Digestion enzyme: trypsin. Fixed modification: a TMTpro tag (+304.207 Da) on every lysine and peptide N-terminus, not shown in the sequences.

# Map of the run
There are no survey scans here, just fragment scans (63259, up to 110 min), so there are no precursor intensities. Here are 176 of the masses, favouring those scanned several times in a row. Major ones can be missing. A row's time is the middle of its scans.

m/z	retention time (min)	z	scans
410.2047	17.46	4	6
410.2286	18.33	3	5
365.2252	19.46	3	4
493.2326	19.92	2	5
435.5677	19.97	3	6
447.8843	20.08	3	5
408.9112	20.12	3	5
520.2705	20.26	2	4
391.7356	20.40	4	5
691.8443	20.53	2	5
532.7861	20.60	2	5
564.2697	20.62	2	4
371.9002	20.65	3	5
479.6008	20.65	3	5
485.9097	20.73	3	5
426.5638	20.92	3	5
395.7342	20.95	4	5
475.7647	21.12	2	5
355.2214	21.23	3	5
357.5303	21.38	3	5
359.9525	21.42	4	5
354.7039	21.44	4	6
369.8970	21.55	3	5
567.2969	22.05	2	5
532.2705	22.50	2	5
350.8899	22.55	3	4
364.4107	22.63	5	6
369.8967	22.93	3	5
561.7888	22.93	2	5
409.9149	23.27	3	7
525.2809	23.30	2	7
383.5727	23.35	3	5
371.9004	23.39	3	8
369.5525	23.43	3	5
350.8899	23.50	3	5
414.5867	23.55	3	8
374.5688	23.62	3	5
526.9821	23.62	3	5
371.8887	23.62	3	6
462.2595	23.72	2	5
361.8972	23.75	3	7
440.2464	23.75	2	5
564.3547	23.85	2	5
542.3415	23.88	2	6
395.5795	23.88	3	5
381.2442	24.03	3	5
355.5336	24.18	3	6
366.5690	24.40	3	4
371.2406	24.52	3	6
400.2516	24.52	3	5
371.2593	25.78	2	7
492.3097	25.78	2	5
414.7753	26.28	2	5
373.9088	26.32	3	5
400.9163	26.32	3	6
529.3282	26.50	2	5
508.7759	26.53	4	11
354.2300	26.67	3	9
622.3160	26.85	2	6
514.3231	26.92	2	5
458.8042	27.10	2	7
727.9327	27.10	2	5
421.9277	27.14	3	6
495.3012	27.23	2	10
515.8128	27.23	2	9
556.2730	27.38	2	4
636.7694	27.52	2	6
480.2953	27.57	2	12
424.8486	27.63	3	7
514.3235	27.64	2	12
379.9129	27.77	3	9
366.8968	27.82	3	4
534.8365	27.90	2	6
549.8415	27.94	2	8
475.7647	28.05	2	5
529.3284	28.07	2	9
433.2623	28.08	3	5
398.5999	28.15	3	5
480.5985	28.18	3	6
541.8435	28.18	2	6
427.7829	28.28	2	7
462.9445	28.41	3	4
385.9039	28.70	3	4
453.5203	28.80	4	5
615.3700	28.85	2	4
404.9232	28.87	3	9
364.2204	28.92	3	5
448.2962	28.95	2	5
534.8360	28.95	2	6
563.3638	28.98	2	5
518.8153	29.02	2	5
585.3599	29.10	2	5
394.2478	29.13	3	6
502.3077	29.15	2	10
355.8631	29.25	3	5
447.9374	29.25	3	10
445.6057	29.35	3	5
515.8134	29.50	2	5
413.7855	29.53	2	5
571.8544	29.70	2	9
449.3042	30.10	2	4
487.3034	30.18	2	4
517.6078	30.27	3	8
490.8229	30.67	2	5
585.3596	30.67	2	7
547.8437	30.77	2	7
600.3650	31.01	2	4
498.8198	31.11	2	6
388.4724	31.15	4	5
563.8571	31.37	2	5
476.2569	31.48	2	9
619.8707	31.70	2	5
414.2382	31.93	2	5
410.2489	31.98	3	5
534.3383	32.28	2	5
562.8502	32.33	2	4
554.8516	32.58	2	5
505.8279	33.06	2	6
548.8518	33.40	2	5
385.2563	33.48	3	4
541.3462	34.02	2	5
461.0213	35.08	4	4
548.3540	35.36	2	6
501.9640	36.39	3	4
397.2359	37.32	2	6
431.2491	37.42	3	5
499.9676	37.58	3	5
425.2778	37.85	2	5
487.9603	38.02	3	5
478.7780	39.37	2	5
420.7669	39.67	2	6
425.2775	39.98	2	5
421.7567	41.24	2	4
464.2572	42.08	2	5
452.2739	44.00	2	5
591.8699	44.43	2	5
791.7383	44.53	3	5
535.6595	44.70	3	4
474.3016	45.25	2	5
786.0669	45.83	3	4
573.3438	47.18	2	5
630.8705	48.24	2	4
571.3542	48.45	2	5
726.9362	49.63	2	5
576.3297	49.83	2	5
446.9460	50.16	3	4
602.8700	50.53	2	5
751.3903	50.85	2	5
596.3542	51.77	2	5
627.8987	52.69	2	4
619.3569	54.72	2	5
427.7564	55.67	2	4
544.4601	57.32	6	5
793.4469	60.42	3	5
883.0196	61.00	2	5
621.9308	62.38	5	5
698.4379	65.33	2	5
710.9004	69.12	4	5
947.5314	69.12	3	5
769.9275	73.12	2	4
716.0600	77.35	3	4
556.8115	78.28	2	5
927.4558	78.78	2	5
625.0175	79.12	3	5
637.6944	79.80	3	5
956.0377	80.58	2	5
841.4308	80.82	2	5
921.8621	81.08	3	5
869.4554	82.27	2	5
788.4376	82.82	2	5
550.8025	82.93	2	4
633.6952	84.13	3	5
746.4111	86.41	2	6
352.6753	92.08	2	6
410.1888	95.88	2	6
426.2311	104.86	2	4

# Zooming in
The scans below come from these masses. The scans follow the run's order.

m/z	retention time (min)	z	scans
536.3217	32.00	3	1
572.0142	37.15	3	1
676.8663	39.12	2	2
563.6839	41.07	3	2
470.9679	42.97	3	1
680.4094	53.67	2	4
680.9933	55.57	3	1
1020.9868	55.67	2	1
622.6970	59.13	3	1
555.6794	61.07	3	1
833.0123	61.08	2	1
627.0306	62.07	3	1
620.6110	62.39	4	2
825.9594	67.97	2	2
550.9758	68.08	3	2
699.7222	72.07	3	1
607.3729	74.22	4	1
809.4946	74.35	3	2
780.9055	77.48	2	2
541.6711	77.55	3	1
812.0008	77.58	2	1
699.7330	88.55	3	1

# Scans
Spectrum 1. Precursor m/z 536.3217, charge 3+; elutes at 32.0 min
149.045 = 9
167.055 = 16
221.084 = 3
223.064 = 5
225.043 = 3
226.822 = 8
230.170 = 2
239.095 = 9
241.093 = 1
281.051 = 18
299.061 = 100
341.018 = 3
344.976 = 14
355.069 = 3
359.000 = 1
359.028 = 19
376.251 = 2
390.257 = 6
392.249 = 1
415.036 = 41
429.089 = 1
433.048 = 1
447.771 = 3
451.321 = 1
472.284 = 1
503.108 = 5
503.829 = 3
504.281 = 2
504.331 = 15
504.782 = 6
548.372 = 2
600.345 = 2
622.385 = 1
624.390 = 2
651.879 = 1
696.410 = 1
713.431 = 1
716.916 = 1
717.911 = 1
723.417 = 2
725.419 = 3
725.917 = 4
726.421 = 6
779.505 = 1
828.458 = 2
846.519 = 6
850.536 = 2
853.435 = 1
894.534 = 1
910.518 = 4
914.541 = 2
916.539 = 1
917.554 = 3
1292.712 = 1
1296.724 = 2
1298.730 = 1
Assignments: y4++ 390.257, b1 392.249, y5++ 447.771, b3 600.345, b4 713.431, b8++ 716.916, y4 779.505, b5 828.458, y5 894.534
Possible sequences:
1. SHALN(+0.98)ATKR [low, 55%]
2. something else [low, 45%]

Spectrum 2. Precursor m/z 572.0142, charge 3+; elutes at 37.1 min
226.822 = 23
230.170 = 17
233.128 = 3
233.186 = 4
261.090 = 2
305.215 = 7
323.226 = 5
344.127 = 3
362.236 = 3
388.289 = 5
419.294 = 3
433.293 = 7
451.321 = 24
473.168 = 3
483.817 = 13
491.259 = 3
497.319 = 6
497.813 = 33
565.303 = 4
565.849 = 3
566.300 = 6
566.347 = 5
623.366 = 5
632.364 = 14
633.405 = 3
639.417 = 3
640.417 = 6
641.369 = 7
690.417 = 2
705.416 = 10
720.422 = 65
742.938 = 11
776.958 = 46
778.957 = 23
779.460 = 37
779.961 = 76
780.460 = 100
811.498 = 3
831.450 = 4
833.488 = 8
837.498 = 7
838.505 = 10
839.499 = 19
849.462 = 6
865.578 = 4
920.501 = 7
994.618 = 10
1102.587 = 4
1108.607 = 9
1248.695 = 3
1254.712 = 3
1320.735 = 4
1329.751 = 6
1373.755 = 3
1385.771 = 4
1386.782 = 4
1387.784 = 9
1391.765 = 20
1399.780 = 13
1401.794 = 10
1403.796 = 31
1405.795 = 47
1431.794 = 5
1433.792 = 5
Assignments: tag ion 305.215, b1 362.236, b3++ 433.293, y1 451.321, b4++ 497.813, b6-H2O++ 565.849, y2 566.347, y3 623.366, b7++ 632.364, y4 720.422, y5-H2O 831.450, y5 849.462, b3 865.578, y6 920.501, b4 994.618
Possible sequences:
1. GKAEPGDK [high, 99%]

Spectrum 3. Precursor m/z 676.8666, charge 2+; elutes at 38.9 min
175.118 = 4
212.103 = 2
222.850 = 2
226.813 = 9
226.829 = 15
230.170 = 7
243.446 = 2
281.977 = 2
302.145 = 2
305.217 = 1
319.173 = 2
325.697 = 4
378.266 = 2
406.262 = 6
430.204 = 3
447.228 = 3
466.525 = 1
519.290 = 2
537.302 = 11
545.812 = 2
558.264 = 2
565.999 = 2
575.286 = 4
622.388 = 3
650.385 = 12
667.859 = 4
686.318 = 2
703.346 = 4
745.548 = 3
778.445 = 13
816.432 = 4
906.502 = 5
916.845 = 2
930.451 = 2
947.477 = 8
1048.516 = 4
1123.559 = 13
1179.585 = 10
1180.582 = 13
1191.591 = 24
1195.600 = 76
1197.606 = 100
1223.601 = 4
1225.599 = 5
Assignments: y1 175.118, y3-NH3 302.145, tag ion 305.217, y3 319.173, a1 378.266, b1 406.262, y4-NH3 430.204, y4 447.228, b2-H2O 519.290, b2 537.302, y5-NH3 558.264, y5 575.286, a3 622.388, b3 650.385, p-H2O++ 667.859, y6-NH3 686.318, y6 703.346, b4 778.445, y7 816.432, b5 906.502, y8-NH3 930.451, y8 947.477
Possible sequences:
1. TMLQQQGSR [high, 99%]

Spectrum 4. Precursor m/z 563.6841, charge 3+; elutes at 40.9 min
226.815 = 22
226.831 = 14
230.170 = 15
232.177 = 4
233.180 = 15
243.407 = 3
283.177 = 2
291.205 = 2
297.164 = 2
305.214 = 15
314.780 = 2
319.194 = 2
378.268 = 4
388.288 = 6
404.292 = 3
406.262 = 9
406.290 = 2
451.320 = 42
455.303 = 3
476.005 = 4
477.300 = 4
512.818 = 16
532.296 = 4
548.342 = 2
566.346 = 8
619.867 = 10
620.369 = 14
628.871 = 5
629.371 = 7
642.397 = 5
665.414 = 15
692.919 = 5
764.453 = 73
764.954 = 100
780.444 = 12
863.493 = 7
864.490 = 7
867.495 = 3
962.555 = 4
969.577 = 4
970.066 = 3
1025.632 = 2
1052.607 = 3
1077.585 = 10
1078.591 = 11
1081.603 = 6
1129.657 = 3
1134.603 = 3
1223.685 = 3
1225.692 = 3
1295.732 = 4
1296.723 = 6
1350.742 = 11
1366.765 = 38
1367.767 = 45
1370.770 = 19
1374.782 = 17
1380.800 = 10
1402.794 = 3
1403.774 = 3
Assignments: tag ion 305.214, a1 378.268, b1 406.262, y1 451.320, b3++ 455.303, b2 477.300, b4++ 512.818, y2-H2O 548.342, y2 566.346, b6++ 619.867, b6++ M+1 620.369, y6++ 642.397, y3 665.414, y4 780.444
Possible sequences:
1. TAKDVDK [high, 99%]

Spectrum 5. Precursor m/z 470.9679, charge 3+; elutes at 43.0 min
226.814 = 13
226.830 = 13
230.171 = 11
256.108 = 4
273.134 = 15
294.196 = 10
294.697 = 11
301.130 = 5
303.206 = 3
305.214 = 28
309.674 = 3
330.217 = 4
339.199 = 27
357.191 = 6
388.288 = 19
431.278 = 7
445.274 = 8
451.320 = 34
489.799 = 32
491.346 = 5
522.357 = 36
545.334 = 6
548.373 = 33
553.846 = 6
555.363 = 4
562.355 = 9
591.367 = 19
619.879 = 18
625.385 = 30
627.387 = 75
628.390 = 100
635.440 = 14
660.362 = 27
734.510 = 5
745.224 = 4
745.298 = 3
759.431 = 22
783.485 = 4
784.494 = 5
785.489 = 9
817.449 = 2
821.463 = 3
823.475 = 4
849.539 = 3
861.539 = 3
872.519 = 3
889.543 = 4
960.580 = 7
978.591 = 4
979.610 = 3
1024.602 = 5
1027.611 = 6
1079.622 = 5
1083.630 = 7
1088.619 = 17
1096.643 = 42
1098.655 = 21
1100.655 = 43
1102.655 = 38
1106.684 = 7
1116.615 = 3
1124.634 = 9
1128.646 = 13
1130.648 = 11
Assignments: tag ion 305.214, b3++ 339.199, b5++ 445.274, y1 451.320, y2 522.357, b2-NH3 545.334, y3 635.440, b3-NH3 660.362, y4 734.510, b4-NH3 759.431, y5 849.539, b5-NH3 872.519, b5 889.543, b6 960.580
Possible sequences:
1. TRDVIAK [high, 98%]

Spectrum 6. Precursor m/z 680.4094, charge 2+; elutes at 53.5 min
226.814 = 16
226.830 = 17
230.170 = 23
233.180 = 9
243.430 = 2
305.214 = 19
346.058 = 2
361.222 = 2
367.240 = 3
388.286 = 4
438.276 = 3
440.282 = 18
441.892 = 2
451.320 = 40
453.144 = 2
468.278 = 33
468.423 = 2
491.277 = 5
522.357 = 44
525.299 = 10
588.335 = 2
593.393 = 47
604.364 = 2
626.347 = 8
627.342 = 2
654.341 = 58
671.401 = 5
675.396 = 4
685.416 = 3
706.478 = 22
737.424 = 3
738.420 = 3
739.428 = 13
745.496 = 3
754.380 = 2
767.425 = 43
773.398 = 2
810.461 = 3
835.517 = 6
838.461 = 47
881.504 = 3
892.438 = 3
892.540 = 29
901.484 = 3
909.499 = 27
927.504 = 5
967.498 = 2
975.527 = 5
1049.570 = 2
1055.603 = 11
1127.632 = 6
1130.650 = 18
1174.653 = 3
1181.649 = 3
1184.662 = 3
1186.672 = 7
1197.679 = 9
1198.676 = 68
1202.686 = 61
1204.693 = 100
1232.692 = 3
Assignments: tag ion 305.214, a1 440.282, y1 451.320, b1 468.278, y2 522.357, b2 525.299, y3 593.393, a3 626.347, b3 654.341, p-H2O++ 671.401, y4 706.478, a4 739.428, b4 767.425, a5 810.461, y5 835.517, b5 838.461, a6 881.504, y6 892.540, b6 909.499
Possible sequences:
1. YGEIAAK [high, 99%]

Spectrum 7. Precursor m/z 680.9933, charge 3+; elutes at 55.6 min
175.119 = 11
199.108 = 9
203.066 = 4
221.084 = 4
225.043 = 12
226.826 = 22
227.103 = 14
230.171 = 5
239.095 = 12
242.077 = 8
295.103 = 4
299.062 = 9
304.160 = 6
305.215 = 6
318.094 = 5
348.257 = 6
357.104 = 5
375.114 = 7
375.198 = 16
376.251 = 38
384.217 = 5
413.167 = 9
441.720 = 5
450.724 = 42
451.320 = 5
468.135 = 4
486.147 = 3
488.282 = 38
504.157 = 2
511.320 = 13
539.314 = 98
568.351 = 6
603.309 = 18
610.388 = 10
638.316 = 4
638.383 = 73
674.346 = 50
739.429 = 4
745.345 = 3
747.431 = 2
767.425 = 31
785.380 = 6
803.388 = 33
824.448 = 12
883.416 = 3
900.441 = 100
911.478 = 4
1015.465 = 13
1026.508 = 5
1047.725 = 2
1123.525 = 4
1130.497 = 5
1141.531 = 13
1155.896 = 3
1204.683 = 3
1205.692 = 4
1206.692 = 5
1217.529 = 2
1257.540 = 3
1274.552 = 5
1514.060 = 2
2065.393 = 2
Assignments: y1 175.119, PE-CO internal 199.108, SD internal 203.066, PE internal 227.103, y2 304.160, tag ion 305.215, SDD internal 318.094, a1 348.257, GSDD internal 375.114, y3 375.198, b1 376.251, DPEA internal 413.167, y8-H2O++ 441.720, y8++ 450.724, y4 488.282, a2 511.320, b2 539.314, y5 603.309, a3 610.388, b3 638.383, y6 674.346, a4 739.429, b4 767.425, y7-H2O 785.380, y7 803.388, b5 824.448, y8-NH3 883.416, y8 900.441, b6 911.478, y9 1015.465, b7 1026.508, b8-H2O 1123.525, y10 1130.497, b8 1141.531, y11 1217.529, y12 1274.552
Possible sequences:
1. AYVEGSDDPEADLAER [high, 99%]

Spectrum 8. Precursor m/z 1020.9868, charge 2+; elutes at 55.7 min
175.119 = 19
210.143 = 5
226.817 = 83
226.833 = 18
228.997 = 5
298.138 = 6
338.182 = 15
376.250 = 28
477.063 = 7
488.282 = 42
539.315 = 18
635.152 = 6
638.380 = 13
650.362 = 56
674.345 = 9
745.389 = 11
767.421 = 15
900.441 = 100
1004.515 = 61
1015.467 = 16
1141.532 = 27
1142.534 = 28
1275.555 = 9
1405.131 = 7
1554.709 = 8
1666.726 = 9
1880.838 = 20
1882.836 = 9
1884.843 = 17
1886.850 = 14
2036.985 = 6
Same neutral mass as scan 7, at another charge and at about the same time. Shared peaks include that scan's b3, b4, b8, y1, y4, y6, y8 and y9.
Assignments: y1 175.119, PEA internal 298.138, b1 376.250, y4 488.282, b2 539.315, b3 638.380, y6 674.345, b4 767.421, y8 900.441, y9 1015.467, b8 1141.532, b8 M+1 1142.534
Possible sequences:
1. AYVEGSDDPEADLAER [high, 99%]

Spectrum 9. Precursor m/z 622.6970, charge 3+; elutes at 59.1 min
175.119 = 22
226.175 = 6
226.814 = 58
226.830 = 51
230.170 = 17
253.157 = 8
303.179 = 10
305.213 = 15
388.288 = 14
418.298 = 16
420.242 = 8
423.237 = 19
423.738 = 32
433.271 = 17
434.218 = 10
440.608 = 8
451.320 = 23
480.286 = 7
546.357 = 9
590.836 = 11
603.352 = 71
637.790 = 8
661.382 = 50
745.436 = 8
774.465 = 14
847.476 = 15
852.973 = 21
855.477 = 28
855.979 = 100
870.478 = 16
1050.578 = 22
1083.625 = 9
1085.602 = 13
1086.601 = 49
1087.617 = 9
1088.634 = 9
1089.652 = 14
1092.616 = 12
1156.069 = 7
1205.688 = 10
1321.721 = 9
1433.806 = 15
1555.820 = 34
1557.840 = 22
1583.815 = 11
Assignments: y1 175.119, y2 303.179, tag ion 305.213, b1 433.271, y3 434.218, b2 546.357, y7++ 603.352, b3 661.382, b4 774.465, y6 1092.616, y7 1205.688, y9 1433.806
Possible sequences:
1. QIDLPKEMQR [high, 99%]

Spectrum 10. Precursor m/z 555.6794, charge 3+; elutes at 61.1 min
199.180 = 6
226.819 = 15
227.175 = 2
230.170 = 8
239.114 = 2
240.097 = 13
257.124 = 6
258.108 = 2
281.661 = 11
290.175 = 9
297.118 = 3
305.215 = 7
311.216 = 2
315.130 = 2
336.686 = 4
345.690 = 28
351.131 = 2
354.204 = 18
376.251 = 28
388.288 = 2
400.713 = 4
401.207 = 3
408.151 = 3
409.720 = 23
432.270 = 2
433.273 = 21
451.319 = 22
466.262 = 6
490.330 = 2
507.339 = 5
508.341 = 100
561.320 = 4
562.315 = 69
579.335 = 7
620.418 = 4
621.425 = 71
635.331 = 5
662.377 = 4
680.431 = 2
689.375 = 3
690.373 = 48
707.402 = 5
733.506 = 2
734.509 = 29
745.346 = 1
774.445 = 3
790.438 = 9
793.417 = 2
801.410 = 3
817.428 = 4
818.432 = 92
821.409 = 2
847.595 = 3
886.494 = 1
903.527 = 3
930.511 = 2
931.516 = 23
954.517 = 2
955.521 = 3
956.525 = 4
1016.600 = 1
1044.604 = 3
Assignments: II-CO internal 199.180, II internal 227.175, EQ-H2O internal 240.097, QQ internal 257.124, EQ internal 258.108, GEQ-H2O internal 297.118, tag ion 305.215, y3++ 311.216, GEQ internal 315.130, b1 376.251, b2 433.273, y1 451.319, y2-H2O 490.330, y2 508.341, b3 562.315, y3 621.425, a4 662.377, b4 690.373, y4 734.509, a5 790.438, b5-NH3 801.410, b5 818.432, y5 847.595, a6 903.527, b6 931.516, a7 1016.600, b7 1044.604
Possible sequences:
1. AGEQQIIIGK [high, 99%]

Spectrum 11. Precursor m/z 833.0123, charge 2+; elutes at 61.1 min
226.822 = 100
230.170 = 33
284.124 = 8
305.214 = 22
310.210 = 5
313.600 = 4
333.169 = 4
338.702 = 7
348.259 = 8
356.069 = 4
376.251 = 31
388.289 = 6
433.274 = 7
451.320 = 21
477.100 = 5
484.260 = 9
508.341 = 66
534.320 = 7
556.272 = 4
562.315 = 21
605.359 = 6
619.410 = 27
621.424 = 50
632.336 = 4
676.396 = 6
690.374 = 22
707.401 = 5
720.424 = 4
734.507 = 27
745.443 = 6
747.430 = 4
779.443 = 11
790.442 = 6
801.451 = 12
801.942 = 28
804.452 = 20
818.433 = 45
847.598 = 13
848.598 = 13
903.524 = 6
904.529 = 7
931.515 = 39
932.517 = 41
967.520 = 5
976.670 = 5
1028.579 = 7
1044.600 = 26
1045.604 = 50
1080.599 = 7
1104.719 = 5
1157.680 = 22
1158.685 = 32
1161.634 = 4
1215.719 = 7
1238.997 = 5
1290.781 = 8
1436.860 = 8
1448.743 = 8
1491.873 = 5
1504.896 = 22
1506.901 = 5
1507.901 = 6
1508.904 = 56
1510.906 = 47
The same neutral mass as scan 10, at another charge and at about the same time. Shared peaks include that scan's b5, b6, b7, y1, y2, y3, y4 and y5.
Assignments: tag ion 305.214, a1 348.259, b1 376.251, b2 433.274, y1 451.320, y2 508.341, a3 534.320, b3 562.315, y3 621.424, b4 690.374, y4 734.507, a5 790.442, b5 818.433, y5 847.598, y5 M+1 848.598, a6 903.524, a6 M+1 904.529, b6 931.515, b6 M+1 932.517, b7 1044.600, b8 1157.680, b8 M+1 1158.685, y8-NH3 1215.719
Possible sequences:
1. AGEQQIIIGK [high, 99%]

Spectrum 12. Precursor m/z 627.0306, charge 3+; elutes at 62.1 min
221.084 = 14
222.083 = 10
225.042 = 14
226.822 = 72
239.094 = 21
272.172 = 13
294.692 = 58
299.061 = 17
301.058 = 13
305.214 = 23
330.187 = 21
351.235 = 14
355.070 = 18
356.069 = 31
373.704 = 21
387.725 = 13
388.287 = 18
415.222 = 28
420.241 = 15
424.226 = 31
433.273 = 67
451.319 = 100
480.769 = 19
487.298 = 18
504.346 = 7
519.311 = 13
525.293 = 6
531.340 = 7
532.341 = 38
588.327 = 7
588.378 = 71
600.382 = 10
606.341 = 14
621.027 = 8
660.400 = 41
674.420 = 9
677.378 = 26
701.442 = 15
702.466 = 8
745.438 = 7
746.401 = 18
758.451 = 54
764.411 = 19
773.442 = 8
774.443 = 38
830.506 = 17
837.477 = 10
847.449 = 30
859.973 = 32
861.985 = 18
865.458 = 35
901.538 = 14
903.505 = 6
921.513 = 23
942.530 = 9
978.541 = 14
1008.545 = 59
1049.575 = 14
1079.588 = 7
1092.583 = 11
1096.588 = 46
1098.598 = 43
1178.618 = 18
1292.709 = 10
Assignments: y2++ 294.692, tag ion 305.214, y3++ 351.235, b1 420.241, y1 451.319, b2 519.311, b3-H2O 588.327, y2 588.378, b3 606.341, p-H2O+++ 621.027, b4 677.378, b5-H2O 746.401, b5 764.411, y4 830.506, b6-H2O 847.449, b6 865.458, y5 901.538, b7 978.541, b8 1049.575, b9 1178.618
Possible sequences:
1. DVSASTLAELHK [high, 99%]

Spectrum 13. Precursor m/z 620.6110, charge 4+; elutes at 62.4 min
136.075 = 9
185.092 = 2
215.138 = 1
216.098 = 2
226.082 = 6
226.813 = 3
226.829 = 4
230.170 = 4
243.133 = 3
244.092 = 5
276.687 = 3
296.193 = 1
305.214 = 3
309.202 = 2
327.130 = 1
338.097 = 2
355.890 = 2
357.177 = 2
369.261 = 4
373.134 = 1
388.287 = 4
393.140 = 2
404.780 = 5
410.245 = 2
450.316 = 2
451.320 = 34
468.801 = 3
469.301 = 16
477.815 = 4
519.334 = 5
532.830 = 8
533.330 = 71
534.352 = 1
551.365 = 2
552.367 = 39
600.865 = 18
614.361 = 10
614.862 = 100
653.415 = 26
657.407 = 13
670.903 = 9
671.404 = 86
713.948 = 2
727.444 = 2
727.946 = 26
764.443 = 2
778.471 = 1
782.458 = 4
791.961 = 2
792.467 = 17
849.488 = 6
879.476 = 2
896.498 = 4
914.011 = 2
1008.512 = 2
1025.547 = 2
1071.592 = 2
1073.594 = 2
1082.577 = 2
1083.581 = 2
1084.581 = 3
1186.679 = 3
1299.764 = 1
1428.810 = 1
Assignments: imm Y 136.075, LE-CO internal 215.138, EN-CO internal 216.098, EN-H2O internal 226.082, LE internal 243.133, EN internal 244.092, y2++ 276.687, tag ion 305.214, LEN internal 357.177, b1++ 369.261, ENE internal 373.134, b2++ 404.780, y1 451.320, b3++ 469.301, b4++ 533.330, y2-H2O 534.352, y2 552.367, b5++ 614.862, y3 653.415, b6++ 671.404, b7++ 727.946, y4-H2O 764.443, y4 782.458, b8++ 792.467, b9++ 849.488, y5-NH3 879.476, y5 896.498, b10++ 914.011, y6-NH3 1008.512, y6 1025.547
Possible sequences:
1. KAEQYLLENETTK [high, 99%]

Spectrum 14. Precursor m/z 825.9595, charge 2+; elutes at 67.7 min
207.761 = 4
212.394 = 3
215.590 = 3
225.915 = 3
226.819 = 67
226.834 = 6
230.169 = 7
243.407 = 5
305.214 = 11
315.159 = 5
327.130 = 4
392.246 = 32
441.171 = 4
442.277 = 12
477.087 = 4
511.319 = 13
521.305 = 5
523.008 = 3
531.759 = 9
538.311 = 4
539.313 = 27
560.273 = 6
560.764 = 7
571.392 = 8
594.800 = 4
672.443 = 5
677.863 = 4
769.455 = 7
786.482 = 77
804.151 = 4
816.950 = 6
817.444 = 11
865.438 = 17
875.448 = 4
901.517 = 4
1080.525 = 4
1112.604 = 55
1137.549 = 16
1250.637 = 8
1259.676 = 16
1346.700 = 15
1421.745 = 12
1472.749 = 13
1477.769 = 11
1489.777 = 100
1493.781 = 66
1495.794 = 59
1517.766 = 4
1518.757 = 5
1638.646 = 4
Assignments: tag ion 305.214, PND internal 327.130, b1 392.246, PNDN internal 441.171, a2 511.319, b2-H2O 521.305, b2 539.313, y5 571.392, y6 672.443, y7-NH3 769.455, y7 786.482, p-H2O++ 816.950, p-NH3++ 817.444, b5 865.438, y8 901.517, b7 1080.525, y10 1112.604, b8 1137.549, b9 1250.637, y11 1259.676, b10-NH3 1346.700
Possible sequences:
1. SFPNDNTGIILR [high, 99%]

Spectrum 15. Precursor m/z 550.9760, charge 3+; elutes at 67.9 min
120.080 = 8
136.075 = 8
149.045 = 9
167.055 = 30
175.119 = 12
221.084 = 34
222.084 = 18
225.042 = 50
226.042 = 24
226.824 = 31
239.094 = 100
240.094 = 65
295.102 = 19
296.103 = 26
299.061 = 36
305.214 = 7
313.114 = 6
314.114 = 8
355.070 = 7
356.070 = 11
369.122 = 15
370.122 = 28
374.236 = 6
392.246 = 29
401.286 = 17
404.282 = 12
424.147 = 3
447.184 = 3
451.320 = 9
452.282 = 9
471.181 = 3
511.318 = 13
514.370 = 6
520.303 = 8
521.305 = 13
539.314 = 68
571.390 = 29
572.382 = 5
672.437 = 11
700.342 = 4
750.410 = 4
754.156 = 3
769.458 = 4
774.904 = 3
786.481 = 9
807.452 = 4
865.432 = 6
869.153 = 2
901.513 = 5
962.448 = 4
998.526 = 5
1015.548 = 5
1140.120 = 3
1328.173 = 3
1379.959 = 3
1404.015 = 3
Same neutral mass as scan 14, at another charge and at about the same time. Shared peaks include that scan's b1, b2, b5, y5, y6, y7 and y8.
Assignments: imm F 120.080, y1 175.119, tag ion 305.214, b1 392.246, y3 401.286, a2 511.318, y4 514.370, b2-H2O 521.305, b2 539.314, y5 571.390, y6 672.437, b4 750.410, y7-NH3 769.458, y7 786.481, b5 865.432, y8 901.513, b6-NH3 962.448, y9-NH3 998.526, y9 1015.548
Possible sequences:
1. SFPNDNTGIILR [high, 99%]

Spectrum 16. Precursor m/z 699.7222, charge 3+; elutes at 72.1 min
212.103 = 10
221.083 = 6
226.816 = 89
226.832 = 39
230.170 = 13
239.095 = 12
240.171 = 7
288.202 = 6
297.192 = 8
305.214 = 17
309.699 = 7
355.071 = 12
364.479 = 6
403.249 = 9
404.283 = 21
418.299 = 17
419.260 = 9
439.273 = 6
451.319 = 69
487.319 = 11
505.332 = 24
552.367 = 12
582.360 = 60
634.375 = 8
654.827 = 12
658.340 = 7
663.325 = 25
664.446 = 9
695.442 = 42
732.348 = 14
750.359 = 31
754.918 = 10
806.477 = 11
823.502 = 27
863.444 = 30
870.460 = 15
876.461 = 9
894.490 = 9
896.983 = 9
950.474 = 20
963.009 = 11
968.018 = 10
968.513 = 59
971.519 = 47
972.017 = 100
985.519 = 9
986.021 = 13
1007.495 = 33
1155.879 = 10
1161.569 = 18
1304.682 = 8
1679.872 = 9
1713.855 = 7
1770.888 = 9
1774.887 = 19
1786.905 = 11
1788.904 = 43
Assignments: GPG internal 212.103, tag ion 305.214, b1 419.260, y1 451.319, y2 582.360, b3 663.325, y3 695.442, b4-H2O 732.348, b4 750.359, y4-NH3 806.477, y4 823.502, b5 863.444, b6 950.474, b7 1007.495, b9 1161.569
Possible sequences:
1. NEDSISGPGIQLMK [high, 99%]

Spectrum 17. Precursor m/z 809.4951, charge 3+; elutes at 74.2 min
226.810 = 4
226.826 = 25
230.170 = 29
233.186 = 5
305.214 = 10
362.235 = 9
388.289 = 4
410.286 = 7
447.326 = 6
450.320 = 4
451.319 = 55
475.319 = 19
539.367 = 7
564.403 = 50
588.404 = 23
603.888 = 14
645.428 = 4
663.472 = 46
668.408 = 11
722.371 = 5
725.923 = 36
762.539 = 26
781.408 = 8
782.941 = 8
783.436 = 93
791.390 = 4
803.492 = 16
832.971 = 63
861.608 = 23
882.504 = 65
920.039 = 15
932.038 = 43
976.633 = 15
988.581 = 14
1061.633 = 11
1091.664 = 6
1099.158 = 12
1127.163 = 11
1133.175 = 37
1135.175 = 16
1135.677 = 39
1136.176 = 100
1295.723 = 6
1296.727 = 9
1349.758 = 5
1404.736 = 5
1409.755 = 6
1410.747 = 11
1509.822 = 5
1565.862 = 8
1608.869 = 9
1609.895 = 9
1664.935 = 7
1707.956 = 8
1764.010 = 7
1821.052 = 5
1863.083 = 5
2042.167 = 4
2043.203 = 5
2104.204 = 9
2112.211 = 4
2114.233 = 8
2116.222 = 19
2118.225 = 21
Assignments: tag ion 305.214, b1 362.235, a2 447.326, y1 451.319, b2 475.319, b5++ 539.367, y2 564.403, b3 588.404, b6++ 603.888, b4 645.428, y3 663.472, b7++ 668.408, b8++ 725.923, y4 762.539, b9++ 783.436, p-H2O+++ 803.492, b10++ 832.971, y5 861.608, b11++ 882.504, y11++ 920.039, b12++ 932.038, y6 976.633, b13++ 988.581, y7 1091.664, y9 1349.758, b9 1565.862, b10 1664.935, b11 1764.010, y11-H2O 1821.052, b12 1863.083
Possible sequences:
1. GLIGKEEDDVVVIK [high, 99%]

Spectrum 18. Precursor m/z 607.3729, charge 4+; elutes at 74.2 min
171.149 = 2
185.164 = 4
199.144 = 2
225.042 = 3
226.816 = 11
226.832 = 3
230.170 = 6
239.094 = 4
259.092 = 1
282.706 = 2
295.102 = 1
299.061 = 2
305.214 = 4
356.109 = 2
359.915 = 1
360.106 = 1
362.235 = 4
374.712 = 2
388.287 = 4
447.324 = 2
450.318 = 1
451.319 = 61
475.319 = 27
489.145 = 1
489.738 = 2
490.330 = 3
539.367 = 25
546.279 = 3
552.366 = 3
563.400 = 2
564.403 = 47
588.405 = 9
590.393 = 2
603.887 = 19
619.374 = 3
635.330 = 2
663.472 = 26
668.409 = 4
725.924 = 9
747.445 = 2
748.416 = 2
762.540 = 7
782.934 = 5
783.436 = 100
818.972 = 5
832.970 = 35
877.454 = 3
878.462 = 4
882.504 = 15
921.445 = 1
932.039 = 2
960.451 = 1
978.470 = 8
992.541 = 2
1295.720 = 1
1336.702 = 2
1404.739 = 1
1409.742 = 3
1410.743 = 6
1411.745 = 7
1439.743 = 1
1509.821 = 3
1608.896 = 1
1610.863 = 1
Same neutral mass as scan 17, in a different charge state and at about the same time. Recurring here: scan 17's b9++, b10++, b11++, b12++, y1, y2, y3 and y4.
Assignments: VV-CO internal 171.149, VV internal 199.144, EE internal 259.092, y2++ 282.706, tag ion 305.214, EDD internal 360.106, b1 362.235, a2 447.324, y1 451.319, b2 475.319, EEDD internal 489.145, GK internal 490.330, b5++ 539.367, y2 564.403, b3 588.405, b6++ 603.887, GKE internal 619.374, y3 663.472, b7++ 668.409, b8++ 725.924, GKEE internal 748.416, y4 762.540, b9++ 783.436, b10++ 832.970, b11++ 882.504, b12++ 932.039
Possible sequences:
1. GLIGKEEDDVVVIK [high, 99%]

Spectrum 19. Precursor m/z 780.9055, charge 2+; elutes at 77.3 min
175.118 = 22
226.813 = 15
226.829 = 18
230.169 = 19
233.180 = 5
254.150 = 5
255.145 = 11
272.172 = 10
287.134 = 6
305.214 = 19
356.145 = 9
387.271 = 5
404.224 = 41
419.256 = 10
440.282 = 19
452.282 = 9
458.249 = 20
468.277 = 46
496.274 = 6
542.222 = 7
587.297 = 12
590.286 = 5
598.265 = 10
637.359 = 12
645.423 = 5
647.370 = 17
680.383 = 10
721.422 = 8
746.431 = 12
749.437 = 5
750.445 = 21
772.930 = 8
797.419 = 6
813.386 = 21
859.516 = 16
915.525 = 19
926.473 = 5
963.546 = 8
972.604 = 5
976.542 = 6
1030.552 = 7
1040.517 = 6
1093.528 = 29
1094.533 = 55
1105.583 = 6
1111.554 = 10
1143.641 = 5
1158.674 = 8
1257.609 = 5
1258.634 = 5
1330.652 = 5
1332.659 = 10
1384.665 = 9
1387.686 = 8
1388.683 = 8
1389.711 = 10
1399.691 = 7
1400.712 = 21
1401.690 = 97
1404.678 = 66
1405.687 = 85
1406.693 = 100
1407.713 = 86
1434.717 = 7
Assignments: y1 175.118, y2-NH3 287.134, tag ion 305.214, a1 440.282, b1 468.277, y4 598.265, b4 721.422, b6 963.546, y9 1093.528
Possible sequences:
1. YPGVLEYMER [fairly high, 90%]
Further peaks fit a co-eluting peptide: NIDVLIADTAGR [z=2] - y4 404.224, y6 590.286, b3 647.370, b4 746.431, b5 859.516, y9 915.525, b6 972.604, y10 1030.552, y11 1143.641, b8 1158.674

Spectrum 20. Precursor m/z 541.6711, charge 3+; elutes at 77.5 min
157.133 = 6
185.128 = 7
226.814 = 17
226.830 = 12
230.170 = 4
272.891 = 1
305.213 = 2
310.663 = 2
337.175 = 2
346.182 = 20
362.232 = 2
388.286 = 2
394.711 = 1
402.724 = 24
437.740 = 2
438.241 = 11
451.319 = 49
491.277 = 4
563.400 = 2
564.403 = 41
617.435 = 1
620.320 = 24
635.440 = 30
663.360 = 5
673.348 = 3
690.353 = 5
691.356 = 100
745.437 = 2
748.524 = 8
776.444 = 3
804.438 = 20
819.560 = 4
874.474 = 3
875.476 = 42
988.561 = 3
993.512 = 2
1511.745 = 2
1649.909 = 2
Assignments: AI-CO internal 157.133, AI internal 185.128, tag ion 305.213, b1 362.232, y1 451.319, b2 491.277, y2 564.403, b3 620.320, y3 635.440, a4 663.360, b4-H2O 673.348, b4 691.356, y4 748.524, a5 776.444, b5 804.438, y5 819.560, b6 875.476, b7 988.561
Possible sequences:
1. GEEAIALALK [high, 99%]

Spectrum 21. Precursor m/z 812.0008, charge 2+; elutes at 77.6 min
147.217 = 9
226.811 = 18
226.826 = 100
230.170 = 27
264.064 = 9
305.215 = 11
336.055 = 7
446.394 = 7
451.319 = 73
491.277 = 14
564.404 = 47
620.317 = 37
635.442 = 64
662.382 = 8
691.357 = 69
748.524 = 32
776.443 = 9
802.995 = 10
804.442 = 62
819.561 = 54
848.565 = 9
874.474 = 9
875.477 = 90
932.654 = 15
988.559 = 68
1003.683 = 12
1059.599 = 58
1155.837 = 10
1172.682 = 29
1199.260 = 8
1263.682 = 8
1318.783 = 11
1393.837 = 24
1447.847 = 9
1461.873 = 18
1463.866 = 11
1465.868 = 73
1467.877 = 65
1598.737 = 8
The same neutral mass as scan 20, at another charge and at about the same time. The peaks in common include scan 20's b5, b6, b7, y1, y2, y3, y4 and y5.
Assignments: tag ion 305.215, y1 451.319, b2 491.277, y2 564.404, b3 620.317, y3 635.442, b4 691.357, y4 748.524, a5 776.443, p-H2O++ 802.995, b5 804.442, y5 819.561, b6 875.477, y6 932.654, b7 988.559, y7 1003.683, b8 1059.599, b9 1172.682
Possible sequences:
1. GEEAIALALK [high, 99%]

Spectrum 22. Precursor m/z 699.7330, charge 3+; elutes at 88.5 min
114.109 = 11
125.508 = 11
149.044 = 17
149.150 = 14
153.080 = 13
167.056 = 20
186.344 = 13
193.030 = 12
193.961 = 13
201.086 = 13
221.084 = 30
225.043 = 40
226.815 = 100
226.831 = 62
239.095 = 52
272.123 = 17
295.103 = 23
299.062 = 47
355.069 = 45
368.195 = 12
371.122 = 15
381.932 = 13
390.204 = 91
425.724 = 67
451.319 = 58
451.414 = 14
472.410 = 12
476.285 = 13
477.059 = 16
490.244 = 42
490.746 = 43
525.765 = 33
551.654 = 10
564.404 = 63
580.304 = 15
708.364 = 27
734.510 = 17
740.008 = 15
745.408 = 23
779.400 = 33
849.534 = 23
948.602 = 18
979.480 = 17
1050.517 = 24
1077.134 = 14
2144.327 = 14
Assignments: AAE internal 272.123, y1 451.319, y2 564.404, b3 580.304, b4 708.364, y4 734.510, b5 779.400, y5 849.534, y6 948.602, b7 979.480, b8 1050.517
Possible sequences:
1. SGMQAAEAVVDGLIK [high, 99%]

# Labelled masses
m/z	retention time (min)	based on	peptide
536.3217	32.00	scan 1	SHALN(+0.98)ATKR (uncertain)
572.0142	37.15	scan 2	GKAEPGDK
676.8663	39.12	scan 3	TMLQQQGSR
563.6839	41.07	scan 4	TAKDVDK
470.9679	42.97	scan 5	TRDVIAK
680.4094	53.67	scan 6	YGEIAAK
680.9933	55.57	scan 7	AYVEGSDDPEADLAER
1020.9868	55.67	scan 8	AYVEGSDDPEADLAER
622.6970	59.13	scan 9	QIDLPKEMQR
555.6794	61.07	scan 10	AGEQQIIIGK
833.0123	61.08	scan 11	AGEQQIIIGK
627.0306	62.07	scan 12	DVSASTLAELHK
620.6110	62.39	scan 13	KAEQYLLENETTK
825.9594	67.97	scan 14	SFPNDNTGIILR
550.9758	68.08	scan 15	SFPNDNTGIILR
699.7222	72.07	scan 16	NEDSISGPGIQLMK
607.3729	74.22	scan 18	GLIGKEEDDVVVIK
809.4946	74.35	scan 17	GLIGKEEDDVVVIK
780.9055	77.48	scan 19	YPGVLEYMER
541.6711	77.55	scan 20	GEEAIALALK
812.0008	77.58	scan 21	GEEAIALALK
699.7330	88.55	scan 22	SGMQAAEAVVDGLIK